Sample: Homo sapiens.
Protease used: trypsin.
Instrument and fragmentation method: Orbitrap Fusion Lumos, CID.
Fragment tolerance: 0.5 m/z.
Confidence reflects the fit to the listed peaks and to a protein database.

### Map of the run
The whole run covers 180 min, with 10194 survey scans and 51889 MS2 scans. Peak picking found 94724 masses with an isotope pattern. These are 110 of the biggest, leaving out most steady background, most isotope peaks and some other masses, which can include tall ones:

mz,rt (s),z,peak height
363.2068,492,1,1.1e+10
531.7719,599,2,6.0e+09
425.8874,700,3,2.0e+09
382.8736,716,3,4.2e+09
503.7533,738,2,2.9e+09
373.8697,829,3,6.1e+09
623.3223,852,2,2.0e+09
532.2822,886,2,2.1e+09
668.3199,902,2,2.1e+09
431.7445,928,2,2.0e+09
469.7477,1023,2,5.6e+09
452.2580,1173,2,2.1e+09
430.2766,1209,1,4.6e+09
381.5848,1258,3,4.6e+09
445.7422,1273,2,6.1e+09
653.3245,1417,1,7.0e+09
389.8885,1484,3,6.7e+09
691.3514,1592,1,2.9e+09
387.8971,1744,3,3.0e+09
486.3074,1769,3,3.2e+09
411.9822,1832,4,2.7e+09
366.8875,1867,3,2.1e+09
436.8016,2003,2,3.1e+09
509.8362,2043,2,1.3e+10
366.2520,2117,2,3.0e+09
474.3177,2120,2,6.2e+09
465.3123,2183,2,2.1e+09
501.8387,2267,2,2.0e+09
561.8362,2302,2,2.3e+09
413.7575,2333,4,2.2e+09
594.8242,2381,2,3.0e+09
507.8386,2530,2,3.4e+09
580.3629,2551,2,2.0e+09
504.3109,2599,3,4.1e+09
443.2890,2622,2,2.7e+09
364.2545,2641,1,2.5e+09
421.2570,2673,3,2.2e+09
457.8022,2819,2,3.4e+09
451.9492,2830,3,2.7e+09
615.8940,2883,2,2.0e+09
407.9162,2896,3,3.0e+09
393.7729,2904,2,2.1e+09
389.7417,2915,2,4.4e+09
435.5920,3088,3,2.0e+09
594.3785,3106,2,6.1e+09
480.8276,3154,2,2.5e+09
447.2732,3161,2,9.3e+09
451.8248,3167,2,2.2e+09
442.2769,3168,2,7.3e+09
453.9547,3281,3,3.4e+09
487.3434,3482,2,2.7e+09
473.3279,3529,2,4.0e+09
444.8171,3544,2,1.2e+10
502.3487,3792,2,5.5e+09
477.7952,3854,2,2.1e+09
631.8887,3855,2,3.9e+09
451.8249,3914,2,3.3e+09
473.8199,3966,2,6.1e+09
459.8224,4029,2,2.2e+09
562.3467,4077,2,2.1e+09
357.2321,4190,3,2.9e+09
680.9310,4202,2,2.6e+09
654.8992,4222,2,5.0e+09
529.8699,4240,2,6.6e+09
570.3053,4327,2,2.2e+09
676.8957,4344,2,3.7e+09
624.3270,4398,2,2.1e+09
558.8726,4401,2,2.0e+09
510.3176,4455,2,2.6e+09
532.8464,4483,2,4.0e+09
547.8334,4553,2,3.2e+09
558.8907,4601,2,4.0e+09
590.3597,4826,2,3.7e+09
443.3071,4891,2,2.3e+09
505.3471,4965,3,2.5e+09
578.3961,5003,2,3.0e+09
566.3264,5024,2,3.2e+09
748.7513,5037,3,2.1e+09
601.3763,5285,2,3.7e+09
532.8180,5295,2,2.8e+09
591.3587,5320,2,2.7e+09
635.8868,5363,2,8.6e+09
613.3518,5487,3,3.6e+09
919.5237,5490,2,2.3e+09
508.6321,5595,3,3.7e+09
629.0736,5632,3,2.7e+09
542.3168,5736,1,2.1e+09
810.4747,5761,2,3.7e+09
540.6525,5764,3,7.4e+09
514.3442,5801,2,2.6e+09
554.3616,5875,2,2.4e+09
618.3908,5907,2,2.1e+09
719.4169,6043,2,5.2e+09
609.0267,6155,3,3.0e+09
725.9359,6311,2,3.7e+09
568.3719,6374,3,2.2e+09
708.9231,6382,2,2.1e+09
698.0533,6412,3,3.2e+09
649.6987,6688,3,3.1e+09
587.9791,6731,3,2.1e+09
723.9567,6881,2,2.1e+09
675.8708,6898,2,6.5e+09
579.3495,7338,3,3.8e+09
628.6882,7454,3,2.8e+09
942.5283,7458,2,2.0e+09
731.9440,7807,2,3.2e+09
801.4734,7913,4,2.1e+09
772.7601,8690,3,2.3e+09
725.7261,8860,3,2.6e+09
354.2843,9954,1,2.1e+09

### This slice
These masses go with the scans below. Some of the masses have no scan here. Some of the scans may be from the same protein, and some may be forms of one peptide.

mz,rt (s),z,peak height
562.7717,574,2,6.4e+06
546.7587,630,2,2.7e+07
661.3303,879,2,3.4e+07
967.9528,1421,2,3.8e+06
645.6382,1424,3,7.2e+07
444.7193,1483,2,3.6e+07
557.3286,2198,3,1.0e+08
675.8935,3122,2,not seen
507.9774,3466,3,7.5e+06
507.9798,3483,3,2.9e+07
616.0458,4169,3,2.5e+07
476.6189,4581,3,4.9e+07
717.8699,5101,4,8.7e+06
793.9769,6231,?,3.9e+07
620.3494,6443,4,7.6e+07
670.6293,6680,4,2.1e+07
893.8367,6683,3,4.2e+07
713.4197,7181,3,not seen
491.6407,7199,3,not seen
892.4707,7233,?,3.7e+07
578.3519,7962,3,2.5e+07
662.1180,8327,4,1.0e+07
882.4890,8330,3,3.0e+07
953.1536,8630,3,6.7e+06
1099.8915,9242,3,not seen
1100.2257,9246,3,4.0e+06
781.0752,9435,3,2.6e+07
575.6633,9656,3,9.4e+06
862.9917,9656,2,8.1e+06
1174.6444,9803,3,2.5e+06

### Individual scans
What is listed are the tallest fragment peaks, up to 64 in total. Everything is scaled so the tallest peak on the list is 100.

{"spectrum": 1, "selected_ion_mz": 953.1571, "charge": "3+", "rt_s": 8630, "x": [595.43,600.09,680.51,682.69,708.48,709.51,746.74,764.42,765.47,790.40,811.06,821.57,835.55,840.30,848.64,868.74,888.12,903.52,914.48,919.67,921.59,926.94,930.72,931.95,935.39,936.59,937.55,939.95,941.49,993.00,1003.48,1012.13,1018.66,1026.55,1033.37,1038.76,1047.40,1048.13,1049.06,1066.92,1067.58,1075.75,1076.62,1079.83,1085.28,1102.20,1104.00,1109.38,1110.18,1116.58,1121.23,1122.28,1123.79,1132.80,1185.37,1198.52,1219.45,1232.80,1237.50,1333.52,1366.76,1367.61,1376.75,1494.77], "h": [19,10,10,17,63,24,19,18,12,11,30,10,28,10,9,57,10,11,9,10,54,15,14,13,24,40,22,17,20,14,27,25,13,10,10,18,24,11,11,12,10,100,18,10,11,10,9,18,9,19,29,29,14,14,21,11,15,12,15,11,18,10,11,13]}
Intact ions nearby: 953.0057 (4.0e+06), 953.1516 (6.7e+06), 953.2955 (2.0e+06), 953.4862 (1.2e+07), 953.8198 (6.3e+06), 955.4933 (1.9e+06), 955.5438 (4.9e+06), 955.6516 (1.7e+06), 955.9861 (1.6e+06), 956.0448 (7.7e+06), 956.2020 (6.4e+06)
Explained peaks: y6 = 764.42, y7 +A = 835.55, y8 +T = 936.59, y11 +EDW = 1366.76, y12 +Q = 1494.77, y13^2 +F = 821.57, y15^2 +SL = 921.59, y18^2 +PPN = 1075.75, b3 +(+229.16)-LDH = 595.43, b4 +I = 708.48, b10^2 = 682.69, b11^2 +Q = 746.74, b12^2 +E = 811.06, b13^2 +D = 868.74, b15^2 +WT = 1012.13, b17^2 +AF = 1121.23, b18^2 +Q = 1185.37, b16-H2O^2 = 1038.76, a4 = 680.51, b4+i = 709.51, y8+i = 937.55, y11+i = 1367.61
Top candidate: (+229.16)-LDHIPPNSLFQEDWTAFQNSIR [0.99]
Source protein: Conserved oligomeric Golgi complex subunit 7 (COG7, P83436)

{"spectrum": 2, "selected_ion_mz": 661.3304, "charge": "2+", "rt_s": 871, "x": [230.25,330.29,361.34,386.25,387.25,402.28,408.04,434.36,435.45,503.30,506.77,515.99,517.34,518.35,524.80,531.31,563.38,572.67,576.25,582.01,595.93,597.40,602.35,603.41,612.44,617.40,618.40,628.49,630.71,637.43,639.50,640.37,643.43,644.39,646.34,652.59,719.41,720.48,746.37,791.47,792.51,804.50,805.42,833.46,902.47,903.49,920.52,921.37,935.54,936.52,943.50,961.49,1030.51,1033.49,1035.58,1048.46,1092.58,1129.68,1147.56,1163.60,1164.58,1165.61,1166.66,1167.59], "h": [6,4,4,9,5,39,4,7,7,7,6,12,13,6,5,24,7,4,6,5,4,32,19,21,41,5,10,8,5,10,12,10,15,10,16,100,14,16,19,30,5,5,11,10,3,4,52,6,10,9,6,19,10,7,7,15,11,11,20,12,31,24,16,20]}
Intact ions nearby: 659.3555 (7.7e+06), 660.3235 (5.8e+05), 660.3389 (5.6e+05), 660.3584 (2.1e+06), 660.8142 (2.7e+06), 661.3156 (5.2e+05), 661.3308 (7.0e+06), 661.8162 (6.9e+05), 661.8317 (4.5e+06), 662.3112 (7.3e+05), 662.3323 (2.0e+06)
Explained peaks: y3 +SVR = 361.34, y5 +SQ = 576.25, y7 +SQ = 791.47, y8 +E = 920.52, y9 +D = 1035.58, b2 +(+229.16)-GD = 402.28, b3 +E = 531.31, b4 +S = 618.40, b5 +Q = 746.37, b6 +S = 833.46, b7 +Q = 961.49, b8 +S = 1048.46, b9 +V = 1147.56, y8-H2O = 902.47, y8-NH3 = 903.49, b7-H2O = 943.50, b8-H2O = 1030.51, a3 = 503.30, a6 = 805.42, precursor-H2O^2 = 652.59, y7+i = 792.51, y8+i = 921.37
Top candidate: (+229.16)-GDESQSQSVR [0.99]
Source protein: Target of EGR1 protein 1 (TOE1, Q96GM8)

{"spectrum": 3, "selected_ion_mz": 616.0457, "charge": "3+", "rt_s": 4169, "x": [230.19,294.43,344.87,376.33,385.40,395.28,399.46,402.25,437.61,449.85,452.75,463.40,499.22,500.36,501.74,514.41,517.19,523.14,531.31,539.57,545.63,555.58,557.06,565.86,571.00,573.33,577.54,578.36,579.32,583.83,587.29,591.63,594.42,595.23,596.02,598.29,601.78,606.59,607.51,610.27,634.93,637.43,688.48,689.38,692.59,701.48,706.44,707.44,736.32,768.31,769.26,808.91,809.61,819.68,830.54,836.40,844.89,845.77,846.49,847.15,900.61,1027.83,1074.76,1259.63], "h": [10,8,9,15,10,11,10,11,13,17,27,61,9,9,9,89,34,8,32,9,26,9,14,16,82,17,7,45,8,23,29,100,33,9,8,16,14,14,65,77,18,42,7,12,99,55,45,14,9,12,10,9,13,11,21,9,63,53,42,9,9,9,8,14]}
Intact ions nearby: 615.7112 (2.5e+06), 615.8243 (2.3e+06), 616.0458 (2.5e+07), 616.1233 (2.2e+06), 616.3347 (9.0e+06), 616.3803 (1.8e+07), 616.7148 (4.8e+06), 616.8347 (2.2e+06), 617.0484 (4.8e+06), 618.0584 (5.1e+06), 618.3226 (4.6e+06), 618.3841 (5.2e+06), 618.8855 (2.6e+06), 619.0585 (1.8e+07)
Explained peaks: y1 +K(+229.16) = 376.33, y2 +S = 463.40, y3 +D = 578.36, y4 +Q = 706.44, y5 +I = 819.68, y9 = 1259.63, b1 +(+229.16)-K(+229.16) = 587.29, b1^2 = 294.43, b3^2 +PI = 399.46, b4^2 +T = 449.85, b5 +E = 1027.83, b5^2 = 514.41, b6^2 +I = 571.00, b7^2 +Q = 634.93, b8^2 +D = 692.59, b9^2 +S = 736.32, y4-H2O = 688.48, y4-NH3 = 689.38, precursor-H2O^3 = 610.27, y3+i = 579.32, y4+i = 707.44
Top candidate: (+229.16)-K(+229.16)PITEIQDSK(+229.16) [0.99]
Source protein: Nuclear valosin-containing protein-like (NVL, O15381)

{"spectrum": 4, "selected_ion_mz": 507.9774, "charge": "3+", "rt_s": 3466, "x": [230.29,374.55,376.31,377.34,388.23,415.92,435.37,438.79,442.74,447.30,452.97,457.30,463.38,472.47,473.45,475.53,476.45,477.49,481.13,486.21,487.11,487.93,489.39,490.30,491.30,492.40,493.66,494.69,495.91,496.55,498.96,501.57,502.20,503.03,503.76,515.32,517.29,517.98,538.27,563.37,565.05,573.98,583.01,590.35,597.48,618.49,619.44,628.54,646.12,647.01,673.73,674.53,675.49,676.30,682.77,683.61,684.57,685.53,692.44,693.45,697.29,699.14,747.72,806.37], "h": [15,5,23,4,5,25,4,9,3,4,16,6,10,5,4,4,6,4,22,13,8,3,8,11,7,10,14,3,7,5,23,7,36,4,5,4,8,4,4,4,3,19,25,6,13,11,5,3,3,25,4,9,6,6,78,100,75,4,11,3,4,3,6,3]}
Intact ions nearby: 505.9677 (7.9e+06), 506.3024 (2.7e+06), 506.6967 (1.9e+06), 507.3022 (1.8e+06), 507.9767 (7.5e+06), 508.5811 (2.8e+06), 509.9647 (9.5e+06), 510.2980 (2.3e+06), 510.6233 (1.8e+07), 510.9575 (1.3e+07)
Explained peaks: y1 +K(+229.16) = 376.31, y2 +L = 489.39, y3 +E = 618.49, b4^2 = 452.97, b5^2 +E = 517.29, b6^2 +L = 573.98, precursor-H2O^3 = 502.20, y1+i = 377.34, y3+i = 619.44
Top candidate: (+229.16)-K(+229.16)GMEELK(+229.16) [0.70]; something unlisted [0.30]
Source protein: Transcription elongation regulator 1 (TCERG1, O14776), if the peptide is right

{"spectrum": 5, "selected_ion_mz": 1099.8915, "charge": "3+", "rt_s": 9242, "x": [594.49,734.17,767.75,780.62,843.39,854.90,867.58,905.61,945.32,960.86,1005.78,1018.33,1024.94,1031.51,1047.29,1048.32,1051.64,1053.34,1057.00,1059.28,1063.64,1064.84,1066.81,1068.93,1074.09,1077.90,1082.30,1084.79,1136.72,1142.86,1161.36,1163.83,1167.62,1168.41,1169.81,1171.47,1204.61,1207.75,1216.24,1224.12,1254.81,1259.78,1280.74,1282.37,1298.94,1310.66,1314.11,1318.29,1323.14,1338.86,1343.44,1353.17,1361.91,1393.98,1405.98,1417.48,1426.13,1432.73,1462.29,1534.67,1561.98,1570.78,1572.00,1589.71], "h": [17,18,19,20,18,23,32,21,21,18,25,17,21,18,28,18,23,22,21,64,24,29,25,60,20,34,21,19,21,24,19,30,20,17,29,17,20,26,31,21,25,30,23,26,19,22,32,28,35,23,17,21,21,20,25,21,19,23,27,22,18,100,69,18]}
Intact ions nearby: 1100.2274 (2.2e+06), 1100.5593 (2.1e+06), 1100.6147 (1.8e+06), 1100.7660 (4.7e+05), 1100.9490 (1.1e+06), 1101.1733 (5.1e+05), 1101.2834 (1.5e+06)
Explained peaks: y3 +FAK(+229.16) = 594.49, y4 +W = 780.62, y5 +S = 867.58, y11 = 1589.71, y15^2 = 1059.28, y19^2 = 1282.37, y20^2 +L = 1338.86, y22^2 +TS = 1432.73, b10 = 1310.66, b11^2 +R = 734.17, b13^2 +IE = 854.90, b17^2 = 1068.93, b18^2 +F = 1142.86, b19^2 +F = 1216.24, b20^2 +S = 1259.78, b22^2 +WF = 1426.13, b14^2 or b7-H2O = 905.61
Top candidate: (+229.16)-GFTSLGMEEERIETAQQFFSWFAK(+229.16) [0.99]
Source protein: Conserved oligomeric Golgi complex subunit 3 (COG3, Q96JB2)

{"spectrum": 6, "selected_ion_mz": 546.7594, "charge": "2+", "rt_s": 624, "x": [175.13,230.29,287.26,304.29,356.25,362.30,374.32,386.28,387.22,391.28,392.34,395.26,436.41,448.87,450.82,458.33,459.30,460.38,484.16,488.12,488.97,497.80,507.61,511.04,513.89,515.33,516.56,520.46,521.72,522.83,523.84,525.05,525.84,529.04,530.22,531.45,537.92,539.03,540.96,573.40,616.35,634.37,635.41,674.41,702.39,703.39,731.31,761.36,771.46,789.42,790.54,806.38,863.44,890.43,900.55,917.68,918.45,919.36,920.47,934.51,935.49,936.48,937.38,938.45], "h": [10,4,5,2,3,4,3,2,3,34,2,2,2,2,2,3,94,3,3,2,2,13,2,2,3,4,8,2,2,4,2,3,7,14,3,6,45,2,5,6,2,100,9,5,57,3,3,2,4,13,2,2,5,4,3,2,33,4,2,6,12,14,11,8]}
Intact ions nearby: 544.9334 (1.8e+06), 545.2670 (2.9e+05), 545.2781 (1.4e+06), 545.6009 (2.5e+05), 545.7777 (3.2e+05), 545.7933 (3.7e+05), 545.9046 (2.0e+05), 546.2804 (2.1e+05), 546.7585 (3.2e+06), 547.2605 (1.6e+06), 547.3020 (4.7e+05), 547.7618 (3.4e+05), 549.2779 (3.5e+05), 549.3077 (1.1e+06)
Explained peaks: y1 +R = 175.13, y3 +SE = 391.28, y6 +GGE = 634.37, b1 +(+229.16)-G = 287.26, b3 +GD = 459.30, b5 +GG = 573.40, b6 +E = 702.39, b7 +S = 789.42, b8 +E = 918.45, y3-NH3 = 374.32, y7-H2O = 731.31, b7-H2O = 771.46, b8-H2O = 900.55, a6 = 674.41, a8 = 890.43, precursor-H2O^2 = 537.92, y3+i = 392.34, b3+i = 460.38, y6+i = 635.41, b6+i = 703.39, b7+i = 790.54, b8+i = 919.36
Top candidate: (+229.16)-GGDGGESER [0.99]
Source protein: Transcription elongation regulator 1 (TCERG1, O14776)

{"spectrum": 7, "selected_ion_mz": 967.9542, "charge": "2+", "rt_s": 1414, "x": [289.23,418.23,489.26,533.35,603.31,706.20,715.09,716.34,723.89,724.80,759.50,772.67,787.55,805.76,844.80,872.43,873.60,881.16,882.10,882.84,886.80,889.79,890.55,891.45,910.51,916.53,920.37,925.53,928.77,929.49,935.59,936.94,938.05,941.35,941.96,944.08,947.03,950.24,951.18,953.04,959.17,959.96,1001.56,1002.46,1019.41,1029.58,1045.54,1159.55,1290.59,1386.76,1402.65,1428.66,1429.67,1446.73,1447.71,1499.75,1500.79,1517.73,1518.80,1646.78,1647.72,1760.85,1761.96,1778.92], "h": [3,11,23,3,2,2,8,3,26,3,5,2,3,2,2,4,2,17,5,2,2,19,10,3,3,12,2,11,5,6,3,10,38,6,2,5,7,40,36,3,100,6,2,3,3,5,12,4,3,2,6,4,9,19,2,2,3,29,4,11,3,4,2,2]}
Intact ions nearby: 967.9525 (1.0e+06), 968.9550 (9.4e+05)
Explained peaks: y3 +ENR = 418.23, y4 +D = 533.35, y8 = 1019.41, y12 = 1446.73, y12^2 = 723.89, b3 +(+229.16)-SGD = 489.26, b4 +N = 603.31, b6 +LA = 787.55, b7 +E = 916.53, b8 +E = 1045.54, b9 +N = 1159.55, b11 +SR = 1402.65, b12 +D = 1517.73, b13 +E = 1646.78, b14 +N = 1760.85, b14^2 = 881.16, y7-H2O = 872.43, y8-H2O = 1001.56, y8-NH3 = 1002.46, y12-H2O = 1428.66, y12-NH3 = 1429.67, y12-H2O^2 = 715.09, b12-H2O = 1499.75, b12-NH3 = 1500.79, precursor-H2O^2 = 959.17, y7-H2O+i = 873.60, y12+i = 1447.71, b12+i = 1518.80, b13+i = 1647.72, b14+i = 1761.96
Top candidate: (+229.16)-SGDNLAEENSRDENR [0.99]
Source protein: Oxysterol-binding protein-related protein 3 (OSBPL3, Q9H4L5)

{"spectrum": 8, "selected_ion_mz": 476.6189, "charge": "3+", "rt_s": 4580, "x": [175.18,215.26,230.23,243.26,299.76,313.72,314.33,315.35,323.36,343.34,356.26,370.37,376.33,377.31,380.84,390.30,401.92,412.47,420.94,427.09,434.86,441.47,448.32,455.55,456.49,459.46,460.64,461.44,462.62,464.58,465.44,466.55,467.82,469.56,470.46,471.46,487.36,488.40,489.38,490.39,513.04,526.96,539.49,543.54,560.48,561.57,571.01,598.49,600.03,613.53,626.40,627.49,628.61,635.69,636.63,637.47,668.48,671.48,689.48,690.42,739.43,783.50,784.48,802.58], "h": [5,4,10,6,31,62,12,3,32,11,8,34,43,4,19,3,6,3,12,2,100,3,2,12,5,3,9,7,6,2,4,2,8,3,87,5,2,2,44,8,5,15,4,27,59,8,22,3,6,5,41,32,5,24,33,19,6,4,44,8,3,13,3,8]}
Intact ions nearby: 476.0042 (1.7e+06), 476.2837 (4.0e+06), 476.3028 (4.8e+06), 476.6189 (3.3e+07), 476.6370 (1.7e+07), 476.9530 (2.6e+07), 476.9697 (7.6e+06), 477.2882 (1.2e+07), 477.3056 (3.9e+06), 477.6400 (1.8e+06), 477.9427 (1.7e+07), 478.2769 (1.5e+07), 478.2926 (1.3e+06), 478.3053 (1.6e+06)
Explained peaks: y1 +K(+229.16) = 376.33, y2 +L = 489.38, y3 +A = 560.48, y4 +E = 689.48, y5 +L = 802.58, y5^2 = 401.92, b1 +(+229.16)-C(+57.02) = 390.30, b3 +VH = 626.40, b3^2 = 313.72, b4 +L = 739.43, b4^2 = 370.37, b5^2 +E = 434.86, b7^2 +AL = 526.96, y4-H2O = 671.48, a3 = 598.49, y6^2 or b6^2 = 470.46, y1+i = 377.31, y2+i = 490.39, y3+i = 561.57, y4+i = 690.42
Top candidate: (+229.16)-C(+57.02)VHLEALK(+229.16) [0.99]
Source protein: Conserved oligomeric Golgi complex subunit 7 (COG7, P83436)

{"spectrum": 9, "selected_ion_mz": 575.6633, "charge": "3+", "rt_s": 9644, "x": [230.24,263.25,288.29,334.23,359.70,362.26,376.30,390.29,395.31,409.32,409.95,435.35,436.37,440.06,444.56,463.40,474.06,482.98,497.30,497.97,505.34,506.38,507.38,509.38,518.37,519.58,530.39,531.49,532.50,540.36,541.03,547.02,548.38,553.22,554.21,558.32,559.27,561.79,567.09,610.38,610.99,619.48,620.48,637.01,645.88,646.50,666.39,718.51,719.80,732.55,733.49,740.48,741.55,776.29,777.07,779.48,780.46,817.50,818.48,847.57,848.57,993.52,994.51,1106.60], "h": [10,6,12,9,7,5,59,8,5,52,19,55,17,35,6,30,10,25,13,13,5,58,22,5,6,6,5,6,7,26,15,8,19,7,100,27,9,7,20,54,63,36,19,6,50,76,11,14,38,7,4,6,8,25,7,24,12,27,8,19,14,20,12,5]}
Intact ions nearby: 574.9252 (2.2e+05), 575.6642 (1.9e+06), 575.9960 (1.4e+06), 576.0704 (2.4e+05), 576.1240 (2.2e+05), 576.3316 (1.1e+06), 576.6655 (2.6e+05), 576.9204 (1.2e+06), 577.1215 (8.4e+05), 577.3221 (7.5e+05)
Explained peaks: y2 +LR = 288.29, y3 +F = 435.35, y4 +A = 506.38, y5 +I = 619.48, y6 +L = 732.55, y7 +D = 847.57, y8^2 +V = 474.06, y9^2 +L = 530.39, b4 = 666.39, b5 +L = 779.48, b5^2 = 390.29, b6^2 +V = 440.06, b7 +D = 993.52, b7^2 = 497.30, b8 +L = 1106.60, b8^2 = 554.21, b9^2 +I = 610.38, b10^2 +A = 645.88, b11^2 +F = 719.80, b12^2 +L = 776.29, b10-H2O^2 = 637.01, y3+i = 436.37, y4+i = 507.38, y5+i = 620.48, b5+i = 780.46, b7+i = 994.51
Top candidate: (+229.16)-ASDYLVDLIAFLR [0.90]
Source protein: Exocyst complex component 6B (EXOC6B, Q9Y2D4)

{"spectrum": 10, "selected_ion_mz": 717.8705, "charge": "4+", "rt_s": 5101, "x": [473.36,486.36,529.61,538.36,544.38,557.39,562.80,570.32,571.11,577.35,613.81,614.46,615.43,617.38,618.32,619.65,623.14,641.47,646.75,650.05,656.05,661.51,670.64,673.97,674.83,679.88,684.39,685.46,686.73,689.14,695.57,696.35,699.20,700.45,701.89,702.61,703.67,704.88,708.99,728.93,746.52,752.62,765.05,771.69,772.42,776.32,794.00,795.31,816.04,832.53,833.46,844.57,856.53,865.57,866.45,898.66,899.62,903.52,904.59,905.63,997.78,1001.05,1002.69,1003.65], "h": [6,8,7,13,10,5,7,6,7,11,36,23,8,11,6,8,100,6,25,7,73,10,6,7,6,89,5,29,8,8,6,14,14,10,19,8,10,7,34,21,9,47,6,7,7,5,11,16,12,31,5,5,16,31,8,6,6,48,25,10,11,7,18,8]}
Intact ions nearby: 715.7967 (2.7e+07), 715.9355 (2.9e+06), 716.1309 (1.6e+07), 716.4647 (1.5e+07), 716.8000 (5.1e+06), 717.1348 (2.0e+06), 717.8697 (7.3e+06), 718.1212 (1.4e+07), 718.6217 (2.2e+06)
Explained peaks: y4 = 486.36, y5 +A = 557.39, y6 +G = 614.46, y7 +A = 685.46, y8 +F = 832.53, y9 +A = 903.52, y10 +V = 1002.69, y11^2 +H = 570.32, b13^2 = 865.57, b14^3 +H = 623.14, b15^3 +V = 656.05, b16^3 +A = 679.88, b18^3 +FA = 752.62, b2-H2O = 473.36, b13-H2O^2 = 856.53, y16^3 or b12^3 = 544.38, b12^2 or y16^2 = 816.04, y6+i = 615.43, y8+i = 833.46, y9+i = 904.59, y10+i = 1003.65
Top candidate: (+229.16)-C(+57.02)TYRPAMEGPHTVHVAFAGAPITR [0.99]
Source protein: Filamin-C (FLNC, Q14315)

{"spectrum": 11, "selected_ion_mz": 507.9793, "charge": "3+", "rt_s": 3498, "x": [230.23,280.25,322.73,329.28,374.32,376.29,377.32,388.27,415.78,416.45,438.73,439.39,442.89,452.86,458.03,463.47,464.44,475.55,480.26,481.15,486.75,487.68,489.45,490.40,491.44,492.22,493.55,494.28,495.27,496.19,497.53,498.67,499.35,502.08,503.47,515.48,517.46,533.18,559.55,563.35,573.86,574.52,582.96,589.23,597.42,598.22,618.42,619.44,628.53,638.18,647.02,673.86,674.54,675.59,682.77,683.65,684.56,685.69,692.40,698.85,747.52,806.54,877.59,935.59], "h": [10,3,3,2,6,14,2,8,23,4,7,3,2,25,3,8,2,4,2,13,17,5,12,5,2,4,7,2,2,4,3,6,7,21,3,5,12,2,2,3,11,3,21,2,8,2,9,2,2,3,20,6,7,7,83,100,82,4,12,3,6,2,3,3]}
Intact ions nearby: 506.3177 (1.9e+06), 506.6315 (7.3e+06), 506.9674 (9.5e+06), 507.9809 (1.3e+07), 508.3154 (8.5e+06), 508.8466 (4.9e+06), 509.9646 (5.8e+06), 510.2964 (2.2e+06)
Explained peaks: y1 +K(+229.16) = 376.29, y2 +L = 489.45, y3 +E = 618.42, y4^2 +E = 374.32, y6 +GM = 935.59, b4^2 = 452.86, b5^2 +E = 517.46, b6^2 +L = 573.86, a1 = 559.55, precursor-H2O^3 = 502.08, y1+i = 377.32, y2+i = 490.40, y3+i = 619.44
Top candidate: (+229.16)-K(+229.16)GMEELK(+229.16) [0.90]
Source protein: Transcription elongation regulator 1 (TCERG1, O14776)

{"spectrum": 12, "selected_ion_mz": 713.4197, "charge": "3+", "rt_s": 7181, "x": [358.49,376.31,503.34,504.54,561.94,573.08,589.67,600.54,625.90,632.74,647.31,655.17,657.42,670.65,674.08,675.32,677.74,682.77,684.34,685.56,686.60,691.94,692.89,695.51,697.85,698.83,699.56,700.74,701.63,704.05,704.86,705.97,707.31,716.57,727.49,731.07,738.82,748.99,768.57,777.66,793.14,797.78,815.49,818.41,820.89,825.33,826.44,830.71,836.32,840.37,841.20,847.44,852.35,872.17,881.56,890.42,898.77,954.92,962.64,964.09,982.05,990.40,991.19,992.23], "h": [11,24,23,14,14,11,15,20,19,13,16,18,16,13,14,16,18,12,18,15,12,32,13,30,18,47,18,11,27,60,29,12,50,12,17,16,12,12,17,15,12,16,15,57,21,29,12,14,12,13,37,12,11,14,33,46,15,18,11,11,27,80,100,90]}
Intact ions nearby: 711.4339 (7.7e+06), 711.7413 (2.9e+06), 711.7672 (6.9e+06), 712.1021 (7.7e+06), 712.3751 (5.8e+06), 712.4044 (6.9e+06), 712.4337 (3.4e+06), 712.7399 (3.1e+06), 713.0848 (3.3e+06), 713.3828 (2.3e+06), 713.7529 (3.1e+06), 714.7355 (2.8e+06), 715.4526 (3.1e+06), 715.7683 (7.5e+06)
Explained peaks: -
Top candidate: none found

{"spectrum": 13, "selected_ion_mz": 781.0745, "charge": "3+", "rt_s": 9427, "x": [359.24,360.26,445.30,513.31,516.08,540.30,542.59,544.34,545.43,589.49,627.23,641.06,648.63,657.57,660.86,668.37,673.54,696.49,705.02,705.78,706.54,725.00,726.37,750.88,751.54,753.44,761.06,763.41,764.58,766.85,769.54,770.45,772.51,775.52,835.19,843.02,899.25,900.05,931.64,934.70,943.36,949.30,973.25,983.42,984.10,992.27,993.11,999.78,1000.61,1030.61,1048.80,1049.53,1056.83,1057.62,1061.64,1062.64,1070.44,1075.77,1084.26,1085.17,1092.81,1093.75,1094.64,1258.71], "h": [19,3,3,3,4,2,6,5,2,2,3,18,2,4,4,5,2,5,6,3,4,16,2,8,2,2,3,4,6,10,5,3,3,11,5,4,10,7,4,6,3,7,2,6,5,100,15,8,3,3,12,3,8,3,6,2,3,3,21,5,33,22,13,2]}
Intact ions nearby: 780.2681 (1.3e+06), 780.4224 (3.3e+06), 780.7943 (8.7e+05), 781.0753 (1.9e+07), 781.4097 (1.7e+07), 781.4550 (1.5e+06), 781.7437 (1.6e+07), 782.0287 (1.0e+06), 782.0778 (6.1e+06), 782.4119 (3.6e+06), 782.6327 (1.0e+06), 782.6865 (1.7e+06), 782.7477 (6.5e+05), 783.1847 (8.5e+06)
Explained peaks: y3 +LAR = 359.24, y6 +QAD = 673.54, y9 +QFL = 1061.64, y14^2 = 843.02, y17^2 +TVL = 999.78, b2 +(+229.16)-NT = 445.30, b3 +V = 544.34, b4 +L = 657.57, b6 +C(+57.02)N = 931.64, b7 +V = 1030.61, b9^2 +VE(+21.98) = 641.06, b10^2 +Q = 705.02, b15^2 = 992.27, b16^2 +L = 1048.80, b17^2 +A = 1084.26, b13^2 or y15^2 = 899.25, precursor-H2O^3 = 775.52, y3+i = 360.26, y9+i = 1062.64
Top candidate: (+229.16)-NTVLC(+57.02)NVVEQFLQADLAR plus a sodium ion in place of a proton (+21.982 Da), site not determined [0.90]
Source protein: E3 ubiquitin/ISG15 ligase TRIM25 (TRIM25, Q14258)

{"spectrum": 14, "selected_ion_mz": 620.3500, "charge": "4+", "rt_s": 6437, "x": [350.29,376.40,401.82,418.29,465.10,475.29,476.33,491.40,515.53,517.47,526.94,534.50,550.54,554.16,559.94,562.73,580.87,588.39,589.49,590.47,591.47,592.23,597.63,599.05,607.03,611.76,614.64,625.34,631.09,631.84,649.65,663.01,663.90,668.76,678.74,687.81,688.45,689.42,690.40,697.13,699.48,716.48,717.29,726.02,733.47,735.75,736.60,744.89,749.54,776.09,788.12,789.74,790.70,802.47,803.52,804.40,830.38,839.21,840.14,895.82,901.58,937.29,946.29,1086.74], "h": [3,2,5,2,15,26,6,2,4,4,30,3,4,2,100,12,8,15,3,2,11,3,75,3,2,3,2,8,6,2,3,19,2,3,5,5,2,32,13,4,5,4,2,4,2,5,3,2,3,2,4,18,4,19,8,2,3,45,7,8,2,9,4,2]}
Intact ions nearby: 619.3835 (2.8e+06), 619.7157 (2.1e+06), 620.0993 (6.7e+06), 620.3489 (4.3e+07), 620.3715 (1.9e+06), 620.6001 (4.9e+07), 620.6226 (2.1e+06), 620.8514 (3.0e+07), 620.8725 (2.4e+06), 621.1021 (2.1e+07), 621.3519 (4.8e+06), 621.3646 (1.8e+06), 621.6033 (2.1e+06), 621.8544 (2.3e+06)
Explained peaks: y1 +K(+229.16) = 376.40, y3 +QS = 591.47, y9^2 = 597.63, y11^2 +PT = 697.13, y13^2 +QG = 789.74, y16^2 +VTL = 946.29, b3 +(+229.16)-MLN = 588.39, b6 +VTL = 901.58, b8 +QG = 1086.74, y16-H2O^2 = 937.29, b3+i = 589.49
Top candidate: (+229.16)-MLNVTLQGPTLNGTFAQSK(+229.16) [0.85]; something unlisted [0.15]
Source protein: B2 bradykinin receptor (BDKRB2, P30411)

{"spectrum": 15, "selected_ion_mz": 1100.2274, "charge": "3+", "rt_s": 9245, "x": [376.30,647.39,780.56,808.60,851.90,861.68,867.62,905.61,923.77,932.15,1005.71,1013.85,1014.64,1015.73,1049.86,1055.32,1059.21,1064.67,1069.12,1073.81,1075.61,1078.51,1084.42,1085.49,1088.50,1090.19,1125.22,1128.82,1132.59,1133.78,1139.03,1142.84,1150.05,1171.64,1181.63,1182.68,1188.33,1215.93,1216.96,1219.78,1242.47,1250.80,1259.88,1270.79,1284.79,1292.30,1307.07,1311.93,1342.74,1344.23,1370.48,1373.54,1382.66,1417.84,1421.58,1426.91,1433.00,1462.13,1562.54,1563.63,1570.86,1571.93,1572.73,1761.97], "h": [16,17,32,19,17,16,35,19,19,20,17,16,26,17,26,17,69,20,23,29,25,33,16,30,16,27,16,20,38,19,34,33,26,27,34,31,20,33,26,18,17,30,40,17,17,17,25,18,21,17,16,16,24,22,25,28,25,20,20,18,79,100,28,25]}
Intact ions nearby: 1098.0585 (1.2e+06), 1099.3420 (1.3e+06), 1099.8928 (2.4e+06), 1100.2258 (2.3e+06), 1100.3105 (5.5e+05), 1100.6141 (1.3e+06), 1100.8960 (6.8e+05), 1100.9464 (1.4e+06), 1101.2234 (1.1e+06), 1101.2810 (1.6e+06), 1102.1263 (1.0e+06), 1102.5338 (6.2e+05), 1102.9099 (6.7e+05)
Explained peaks: y1 +K(+229.16) = 376.30, y4 +WFA = 780.56, y5 +S = 867.62, y6 +F = 1014.64, y9 +QQF = 1417.84, y15^2 = 1059.21, y17^2 +EE = 1188.33, y21^2 = 1382.66, y22^2 +T = 1433.00, b9 = 1181.63, b17^2 = 1069.12, b18^2 +F = 1142.84, b19^2 +F = 1215.93, b20^2 +S = 1259.88, b23^2 +WFA = 1462.13, y11-H2O = 1571.93, b15-H2O^2 = 932.15, b20-H2O^2 = 1250.80, b14^2 or b7-H2O = 905.61, y6+i = 1015.73, b9+i = 1182.68, y11-H2O+i = 1572.73
Top candidate: (+229.16)-GFTSLGMEEERIETAQQFFSWFAK(+229.16) isolated at M+1 [0.85]; something unlisted [0.15]
Source protein: Conserved oligomeric Golgi complex subunit 3 (COG3, Q96JB2)

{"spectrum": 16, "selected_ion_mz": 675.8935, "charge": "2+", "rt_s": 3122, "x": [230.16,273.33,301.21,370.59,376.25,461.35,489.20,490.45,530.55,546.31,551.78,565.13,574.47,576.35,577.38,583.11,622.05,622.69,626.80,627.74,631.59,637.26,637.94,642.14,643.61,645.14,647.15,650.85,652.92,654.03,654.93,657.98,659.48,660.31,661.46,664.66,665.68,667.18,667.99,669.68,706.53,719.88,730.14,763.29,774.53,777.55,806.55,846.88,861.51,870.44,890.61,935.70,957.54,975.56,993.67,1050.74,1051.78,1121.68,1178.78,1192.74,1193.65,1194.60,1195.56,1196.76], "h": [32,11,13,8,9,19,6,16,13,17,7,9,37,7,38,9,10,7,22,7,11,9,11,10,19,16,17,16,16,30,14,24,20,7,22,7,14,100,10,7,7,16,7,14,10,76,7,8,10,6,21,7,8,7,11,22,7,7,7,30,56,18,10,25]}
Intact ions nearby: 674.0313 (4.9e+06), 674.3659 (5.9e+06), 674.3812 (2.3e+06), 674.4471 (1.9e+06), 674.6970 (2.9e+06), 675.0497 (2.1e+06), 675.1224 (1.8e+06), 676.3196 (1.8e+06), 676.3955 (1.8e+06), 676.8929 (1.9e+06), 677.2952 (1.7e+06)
Explained peaks: y1 +K(+229.16) = 376.25, y2 +N = 490.45, y3 +S = 577.38, y5 +TV = 777.55, y6 +I = 890.61, y7 +C(+57.02) = 1050.74, b1 +(+229.16)-A = 301.21, b2 +C(+57.02) = 461.35, b3 +I = 574.47, b5 +TV = 774.53, b6 +S = 861.51, b7 +N = 975.56, y4-NH3 = 659.48, b7-H2O = 957.54, a1 = 273.33, precursor-H2O^2 = 667.18, y4-NH3+i = 660.31, y7+i = 1051.78
Top candidate: (+229.16)-AC(+57.02)ITVSNK(+229.16) [0.98]
Source protein: E3 ubiquitin-protein ligase TRIM34 (TRIM34, Q9BYJ4)

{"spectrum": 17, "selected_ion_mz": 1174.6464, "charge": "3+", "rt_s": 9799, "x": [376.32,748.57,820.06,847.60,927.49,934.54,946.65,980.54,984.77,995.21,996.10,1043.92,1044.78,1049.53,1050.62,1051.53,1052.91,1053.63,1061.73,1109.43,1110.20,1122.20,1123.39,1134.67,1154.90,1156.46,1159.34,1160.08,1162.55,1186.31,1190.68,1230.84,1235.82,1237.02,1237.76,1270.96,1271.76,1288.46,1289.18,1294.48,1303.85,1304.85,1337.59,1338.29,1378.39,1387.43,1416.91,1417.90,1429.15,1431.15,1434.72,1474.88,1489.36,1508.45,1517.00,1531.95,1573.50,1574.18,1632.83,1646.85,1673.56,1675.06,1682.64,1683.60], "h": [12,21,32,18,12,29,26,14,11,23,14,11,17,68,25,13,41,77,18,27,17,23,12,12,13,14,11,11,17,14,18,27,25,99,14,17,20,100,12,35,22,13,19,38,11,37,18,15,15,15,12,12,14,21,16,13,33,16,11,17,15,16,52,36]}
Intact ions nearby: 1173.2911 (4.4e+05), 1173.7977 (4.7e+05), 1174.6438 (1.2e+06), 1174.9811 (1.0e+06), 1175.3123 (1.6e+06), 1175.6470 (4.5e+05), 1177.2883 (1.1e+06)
Explained peaks: y1 +K(+229.16) = 376.32, y5 = 748.57, y6 +V = 847.60, y7 +V = 946.65, y8 +D = 1061.73, y9 +E = 1190.68, y10 +L = 1303.85, y11 +I = 1416.91, y12 +D = 1531.95, y19^2 = 1237.02, y20^2 +D = 1294.48, y23^2 +GTD = 1431.15, b8 = 934.54, b9 +D = 1049.53, b13 = 1434.72, b15 +VV = 1632.83, b17^2 +K(+229.16)D = 1052.91, b20^2 +ILE = 1230.84, b21^2 +D = 1288.46, b23^2 +VV = 1387.43, b26^2 +TSA = 1517.00, b27^2 +I = 1573.50, b23-H2O^2 = 1378.39, b9+i = 1050.62, y10+i = 1304.85, y11+i = 1417.90
Top candidate: (+229.16)-GSSLSGTDDGAQEVVK(+229.16)DILEDVVTSAIK(+229.16) isolated at M+1 [0.99]
Source protein: Brefeldin A-inhibited guanine nucleotide-exchange protein 2 (ARFGEF2, Q9Y6D5)

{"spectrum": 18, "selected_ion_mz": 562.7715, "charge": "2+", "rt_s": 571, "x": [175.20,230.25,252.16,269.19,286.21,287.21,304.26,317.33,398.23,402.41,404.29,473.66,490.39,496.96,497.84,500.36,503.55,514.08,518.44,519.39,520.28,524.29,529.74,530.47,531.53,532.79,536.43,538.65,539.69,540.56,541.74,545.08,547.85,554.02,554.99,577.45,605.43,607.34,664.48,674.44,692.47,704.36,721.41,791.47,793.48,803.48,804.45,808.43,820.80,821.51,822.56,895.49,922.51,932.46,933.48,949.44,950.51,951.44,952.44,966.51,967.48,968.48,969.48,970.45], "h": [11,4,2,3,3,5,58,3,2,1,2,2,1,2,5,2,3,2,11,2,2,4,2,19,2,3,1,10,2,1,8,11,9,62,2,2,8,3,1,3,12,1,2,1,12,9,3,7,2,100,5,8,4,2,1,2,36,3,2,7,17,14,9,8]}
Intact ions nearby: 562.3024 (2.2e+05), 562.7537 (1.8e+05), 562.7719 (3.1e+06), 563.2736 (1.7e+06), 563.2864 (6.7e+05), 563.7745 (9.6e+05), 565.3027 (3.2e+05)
Explained peaks: y1 +R = 175.20, y2 +E = 304.26, y4 +SE = 520.28, y5 +S = 607.34, y6 +N = 721.41, y7 +S = 808.43, b1 +(+229.16)-S = 317.33, b2 +S = 404.29, b3 +N = 518.44, b4 +S = 605.43, b5 +S = 692.47, b6 +E = 821.51, b7 +E = 950.51, y2-H2O = 286.21, y2-NH3 = 287.21, b5-H2O = 674.44, b6-H2O = 803.48, b7-H2O = 932.46, a6 = 793.48, a7 = 922.51, precursor-H2O^2 = 554.02, b3+i = 519.39, b6+i = 822.56, b7+i = 951.44
Top candidate: (+229.16)-SSNSSEER [0.99]
Source protein: Pre-mRNA-splicing regulator WTAP (WTAP, Q15007)

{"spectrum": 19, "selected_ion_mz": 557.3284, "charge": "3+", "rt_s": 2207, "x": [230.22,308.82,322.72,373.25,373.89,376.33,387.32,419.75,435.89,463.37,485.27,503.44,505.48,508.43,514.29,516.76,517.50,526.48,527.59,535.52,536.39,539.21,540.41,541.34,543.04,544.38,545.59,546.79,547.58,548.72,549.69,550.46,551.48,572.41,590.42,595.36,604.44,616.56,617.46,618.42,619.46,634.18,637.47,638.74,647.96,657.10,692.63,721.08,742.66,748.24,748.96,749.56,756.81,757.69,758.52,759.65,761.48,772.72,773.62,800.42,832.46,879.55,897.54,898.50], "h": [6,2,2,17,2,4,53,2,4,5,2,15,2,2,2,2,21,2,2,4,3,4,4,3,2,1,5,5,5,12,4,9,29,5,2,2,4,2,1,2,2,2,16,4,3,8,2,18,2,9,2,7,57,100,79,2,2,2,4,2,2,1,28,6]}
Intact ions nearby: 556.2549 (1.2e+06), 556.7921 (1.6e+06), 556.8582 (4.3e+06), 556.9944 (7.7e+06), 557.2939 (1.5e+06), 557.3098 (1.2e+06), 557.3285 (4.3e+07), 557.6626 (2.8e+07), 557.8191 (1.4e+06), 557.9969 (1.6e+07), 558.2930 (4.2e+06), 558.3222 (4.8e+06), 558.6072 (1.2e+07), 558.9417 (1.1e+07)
Explained peaks: y1 +K(+229.16) = 376.33, y2 +S = 463.37, y3 +S = 550.46, y4 +S = 637.47, y5 +Y = 800.42, y6 +P = 897.54, b3 +(+229.16)-GK(+229.16)E = 773.62, b3^2 = 387.32, b4^2 +P = 435.89, b5^2 +Y = 517.50, b7^2 +SS = 604.44, b8^2 +S = 647.96, precursor-H2O^3 = 551.48, y6+i = 898.50
Top candidate: (+229.16)-GK(+229.16)EPYSSSK(+229.16) [0.99]
Source protein: 3-keto-steroid reductase/17-beta-hydroxysteroid dehydrogenase 7 (HSD17B7, P56937)

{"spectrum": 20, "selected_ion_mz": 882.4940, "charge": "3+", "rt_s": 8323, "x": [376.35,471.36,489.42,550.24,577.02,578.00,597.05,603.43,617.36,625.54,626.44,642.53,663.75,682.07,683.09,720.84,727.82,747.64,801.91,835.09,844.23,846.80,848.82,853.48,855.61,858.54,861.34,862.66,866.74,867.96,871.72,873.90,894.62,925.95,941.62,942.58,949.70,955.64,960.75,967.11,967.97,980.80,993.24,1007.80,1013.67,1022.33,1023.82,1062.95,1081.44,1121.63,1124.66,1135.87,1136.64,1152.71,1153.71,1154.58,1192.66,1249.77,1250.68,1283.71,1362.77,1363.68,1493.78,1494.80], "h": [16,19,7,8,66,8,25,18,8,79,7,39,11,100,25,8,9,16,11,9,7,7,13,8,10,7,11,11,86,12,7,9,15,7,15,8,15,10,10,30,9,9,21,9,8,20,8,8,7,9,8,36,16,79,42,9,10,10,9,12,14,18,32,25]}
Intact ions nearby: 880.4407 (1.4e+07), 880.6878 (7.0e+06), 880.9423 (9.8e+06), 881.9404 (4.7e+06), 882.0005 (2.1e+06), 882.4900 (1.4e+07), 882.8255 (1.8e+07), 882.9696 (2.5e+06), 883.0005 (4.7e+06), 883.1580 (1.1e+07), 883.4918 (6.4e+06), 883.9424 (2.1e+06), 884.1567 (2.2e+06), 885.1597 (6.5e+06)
Explained peaks: y1 +K(+229.16) = 376.35, y2 +I = 489.42, y3 +N = 603.43, y6 +PQL = 941.62, y8 +PN = 1152.71, y8^2 = 577.02, y9 +M = 1283.71, y9^2 = 642.53, y11^2 +GI = 727.82, b5 = 894.62, b7 +LN = 1121.63, b8 +A = 1192.66, b9 +G = 1249.77, b9^2 = 625.54, b10 +I = 1362.77, b10^2 = 682.07, b11 +M = 1493.78, b11^2 = 747.64, b16^2 = 1022.33, b18^2 +NI = 1135.87, b13-H2O^2 = 844.23, y2-H2O or y6^2 = 471.36, y6+i = 942.58, y8+i = 1153.71, b9+i = 1250.68, b11+i = 1494.80
Top candidate: (+229.16)-LDC(+57.02)IYLNAGIMPNPQLNIK(+229.16) [0.90]
Source protein: 3-keto-steroid reductase/17-beta-hydroxysteroid dehydrogenase 7 (HSD17B7, P56937)

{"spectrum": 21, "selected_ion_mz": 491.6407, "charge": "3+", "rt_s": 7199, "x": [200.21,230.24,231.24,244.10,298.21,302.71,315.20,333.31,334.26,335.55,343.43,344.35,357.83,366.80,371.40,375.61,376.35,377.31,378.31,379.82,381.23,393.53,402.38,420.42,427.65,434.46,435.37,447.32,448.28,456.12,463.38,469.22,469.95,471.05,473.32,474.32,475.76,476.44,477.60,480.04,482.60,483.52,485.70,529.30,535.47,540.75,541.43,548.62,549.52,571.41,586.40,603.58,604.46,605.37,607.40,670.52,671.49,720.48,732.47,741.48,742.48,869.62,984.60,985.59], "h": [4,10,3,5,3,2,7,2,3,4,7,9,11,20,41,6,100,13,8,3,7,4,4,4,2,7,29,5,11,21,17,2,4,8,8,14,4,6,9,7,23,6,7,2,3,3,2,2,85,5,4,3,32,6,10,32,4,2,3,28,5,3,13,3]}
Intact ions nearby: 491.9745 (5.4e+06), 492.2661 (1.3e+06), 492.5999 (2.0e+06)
Explained peaks: y1 +K(+229.16) = 376.35, y3 +DL = 604.46, y3^2 = 302.71, y4 +Q = 732.47, y4^2 = 366.80, y5^2 +A = 402.38, b1 +(+229.16)-I = 343.43, b3 +LD = 571.41, b4 +V = 670.52, b5 +A = 741.48, b5^2 = 371.40, b6 +Q = 869.62, b6^2 = 435.37, b7 +D = 984.60, b8^2 +L = 549.52, y3-H2O = 586.40, y4-H2O^2 = 357.83, y1+i = 377.31, y3+i = 605.37, b4+i = 671.49, b5+i = 742.48, b7+i = 985.59
Top candidate: (+229.16)-ILDVAQDLK(+229.16) [0.99]
Source protein: CCR4-NOT transcription complex subunit 1 (CNOT1, A5YKK6)

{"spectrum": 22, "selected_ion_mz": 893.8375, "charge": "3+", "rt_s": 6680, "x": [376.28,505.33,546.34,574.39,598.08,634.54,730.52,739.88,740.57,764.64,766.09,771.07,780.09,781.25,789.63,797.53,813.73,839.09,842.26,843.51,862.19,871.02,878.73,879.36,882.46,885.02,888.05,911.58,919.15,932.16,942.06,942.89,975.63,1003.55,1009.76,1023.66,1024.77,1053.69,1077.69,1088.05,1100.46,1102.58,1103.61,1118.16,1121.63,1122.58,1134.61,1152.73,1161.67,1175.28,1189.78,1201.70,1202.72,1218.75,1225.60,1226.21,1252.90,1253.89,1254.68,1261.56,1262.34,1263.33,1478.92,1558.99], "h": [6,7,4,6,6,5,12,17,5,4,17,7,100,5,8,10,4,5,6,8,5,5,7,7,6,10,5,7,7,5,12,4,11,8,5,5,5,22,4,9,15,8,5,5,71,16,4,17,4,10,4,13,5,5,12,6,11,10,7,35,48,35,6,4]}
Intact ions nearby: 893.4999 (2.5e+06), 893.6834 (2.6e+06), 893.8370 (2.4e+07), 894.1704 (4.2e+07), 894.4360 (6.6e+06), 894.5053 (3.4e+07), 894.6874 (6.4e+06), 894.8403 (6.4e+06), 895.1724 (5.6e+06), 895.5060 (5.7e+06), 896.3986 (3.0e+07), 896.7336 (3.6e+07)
Explained peaks: y1 +K(+229.16) = 376.28, y2 +E = 505.33, y3 +E = 634.54, y4 +Y = 797.53, y5 +N = 911.58, y7 +PL = 1121.63, y8 +K(+229.16) = 1478.92, y8^2 = 739.88, y9^2 +V = 789.63, y10^2 +V = 839.09, y11^2 +C(+57.02) = 919.15, y12^2 +L = 975.63, y14^2 +GV = 1053.69, y15^2 +E = 1118.16, y16^2 +N = 1175.28, b3 +(+229.16)-TNE = 574.39, b5 +GV = 730.52, b6 +L = 843.51, b7 +C(+57.02) = 1003.55, b8 +V = 1102.58, b9 +V = 1201.70, b10 +K(+229.16) = 1558.99, b10^2 = 780.09, b12^2 +PL = 885.02, b13^2 +N = 942.06, b14^2 +Y = 1023.66, b15^2 +E = 1088.05, b16^2 +E = 1152.73, b10-H2O^2 = 771.07, a3 = 546.34, y7+i = 1122.58, b9+i = 1202.72
Top candidate: (+229.16)-TNEGVLC(+57.02)VVK(+229.16)PLNYEEK(+229.16) [0.99]
Source protein: Desmocollin-2 (DSC2, Q02487)

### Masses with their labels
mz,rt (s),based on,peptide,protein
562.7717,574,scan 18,(+229.16)-SSNSSEER,WTAP
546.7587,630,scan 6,(+229.16)-GGDGGESER,TCERG1
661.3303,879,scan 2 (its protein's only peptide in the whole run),(+229.16)-GDESQSQSVR,TOE1 (rests on one peptide)
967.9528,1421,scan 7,(+229.16)-SGDNLAEENSRDENR,OSBPL3
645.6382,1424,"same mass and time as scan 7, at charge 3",(+229.16)-SGDNLAEENSRDENR,OSBPL3
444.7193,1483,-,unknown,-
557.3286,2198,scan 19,(+229.16)-GK(+229.16)EPYSSSK(+229.16),HSD17B7
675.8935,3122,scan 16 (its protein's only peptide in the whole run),(+229.16)-AC(+57.02)ITVSNK(+229.16),TRIM34 (rests on one peptide)
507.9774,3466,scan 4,(+229.16)-K(+229.16)GMEELK(+229.16) (uncertain),"TCERG1, if the peptide is right"
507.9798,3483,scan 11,(+229.16)-K(+229.16)GMEELK(+229.16),TCERG1
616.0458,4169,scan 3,(+229.16)-K(+229.16)PITEIQDSK(+229.16),NVL
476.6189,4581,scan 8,(+229.16)-C(+57.02)VHLEALK(+229.16),COG7
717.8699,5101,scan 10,(+229.16)-C(+57.02)TYRPAMEGPHTVHVAFAGAPITR,FLNC
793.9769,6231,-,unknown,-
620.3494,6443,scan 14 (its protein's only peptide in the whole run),(+229.16)-MLNVTLQGPTLNGTFAQSK(+229.16),BDKRB2 (rests on one peptide)
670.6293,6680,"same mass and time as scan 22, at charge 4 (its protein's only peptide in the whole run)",(+229.16)-TNEGVLC(+57.02)VVK(+229.16)PLNYEEK(+229.16),DSC2 (rests on one peptide)
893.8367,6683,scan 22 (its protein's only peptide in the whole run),(+229.16)-TNEGVLC(+57.02)VVK(+229.16)PLNYEEK(+229.16),DSC2 (rests on one peptide)
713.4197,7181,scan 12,unknown,-
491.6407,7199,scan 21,(+229.16)-ILDVAQDLK(+229.16),CNOT1
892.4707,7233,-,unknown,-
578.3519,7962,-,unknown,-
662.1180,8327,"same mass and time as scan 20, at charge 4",(+229.16)-LDC(+57.02)IYLNAGIMPNPQLNIK(+229.16),HSD17B7
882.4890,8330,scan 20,(+229.16)-LDC(+57.02)IYLNAGIMPNPQLNIK(+229.16),HSD17B7
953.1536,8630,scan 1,(+229.16)-LDHIPPNSLFQEDWTAFQNSIR,COG7
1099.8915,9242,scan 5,(+229.16)-GFTSLGMEEERIETAQQFFSWFAK(+229.16),COG3
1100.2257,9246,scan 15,(+229.16)-GFTSLGMEEERIETAQQFFSWFAK(+229.16) isolated at M+1,COG3
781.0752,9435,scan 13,(+229.16)-NTVLC(+57.02)NVVEQFLQADLAR with a sodium ion in place of a proton (+21.982 Da) (unlocalised),TRIM25
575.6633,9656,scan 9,(+229.16)-ASDYLVDLIAFLR,EXOC6B
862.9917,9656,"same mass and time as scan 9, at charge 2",(+229.16)-ASDYLVDLIAFLR,EXOC6B
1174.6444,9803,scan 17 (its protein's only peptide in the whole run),(+229.16)-GSSLSGTDDGAQEVVK(+229.16)DILEDVVTSAIK(+229.16) isolated at M+1,ARFGEF2 (rests on one peptide)

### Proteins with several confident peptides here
- Scans 1 and 8: 2 peptides of Conserved oligomeric Golgi complex subunit 7 (COG7, P83436). These scans cover residues 174-181 and 449-470 of its 770 residues.
- Scans 6 and 11: 2 peptides of Transcription elongation regulator 1 (TCERG1, O14776). These scans cover residues 5-13 and 579-585 of its 1098 residues. Scan 4 may belong here too.
- Scans 19 and 20: 2 peptides of 3-keto-steroid reductase/17-beta-hydroxysteroid dehydrogenase 7 (HSD17B7, P56937). These scans cover residues 84-102 and 189-197 of its 341 residues.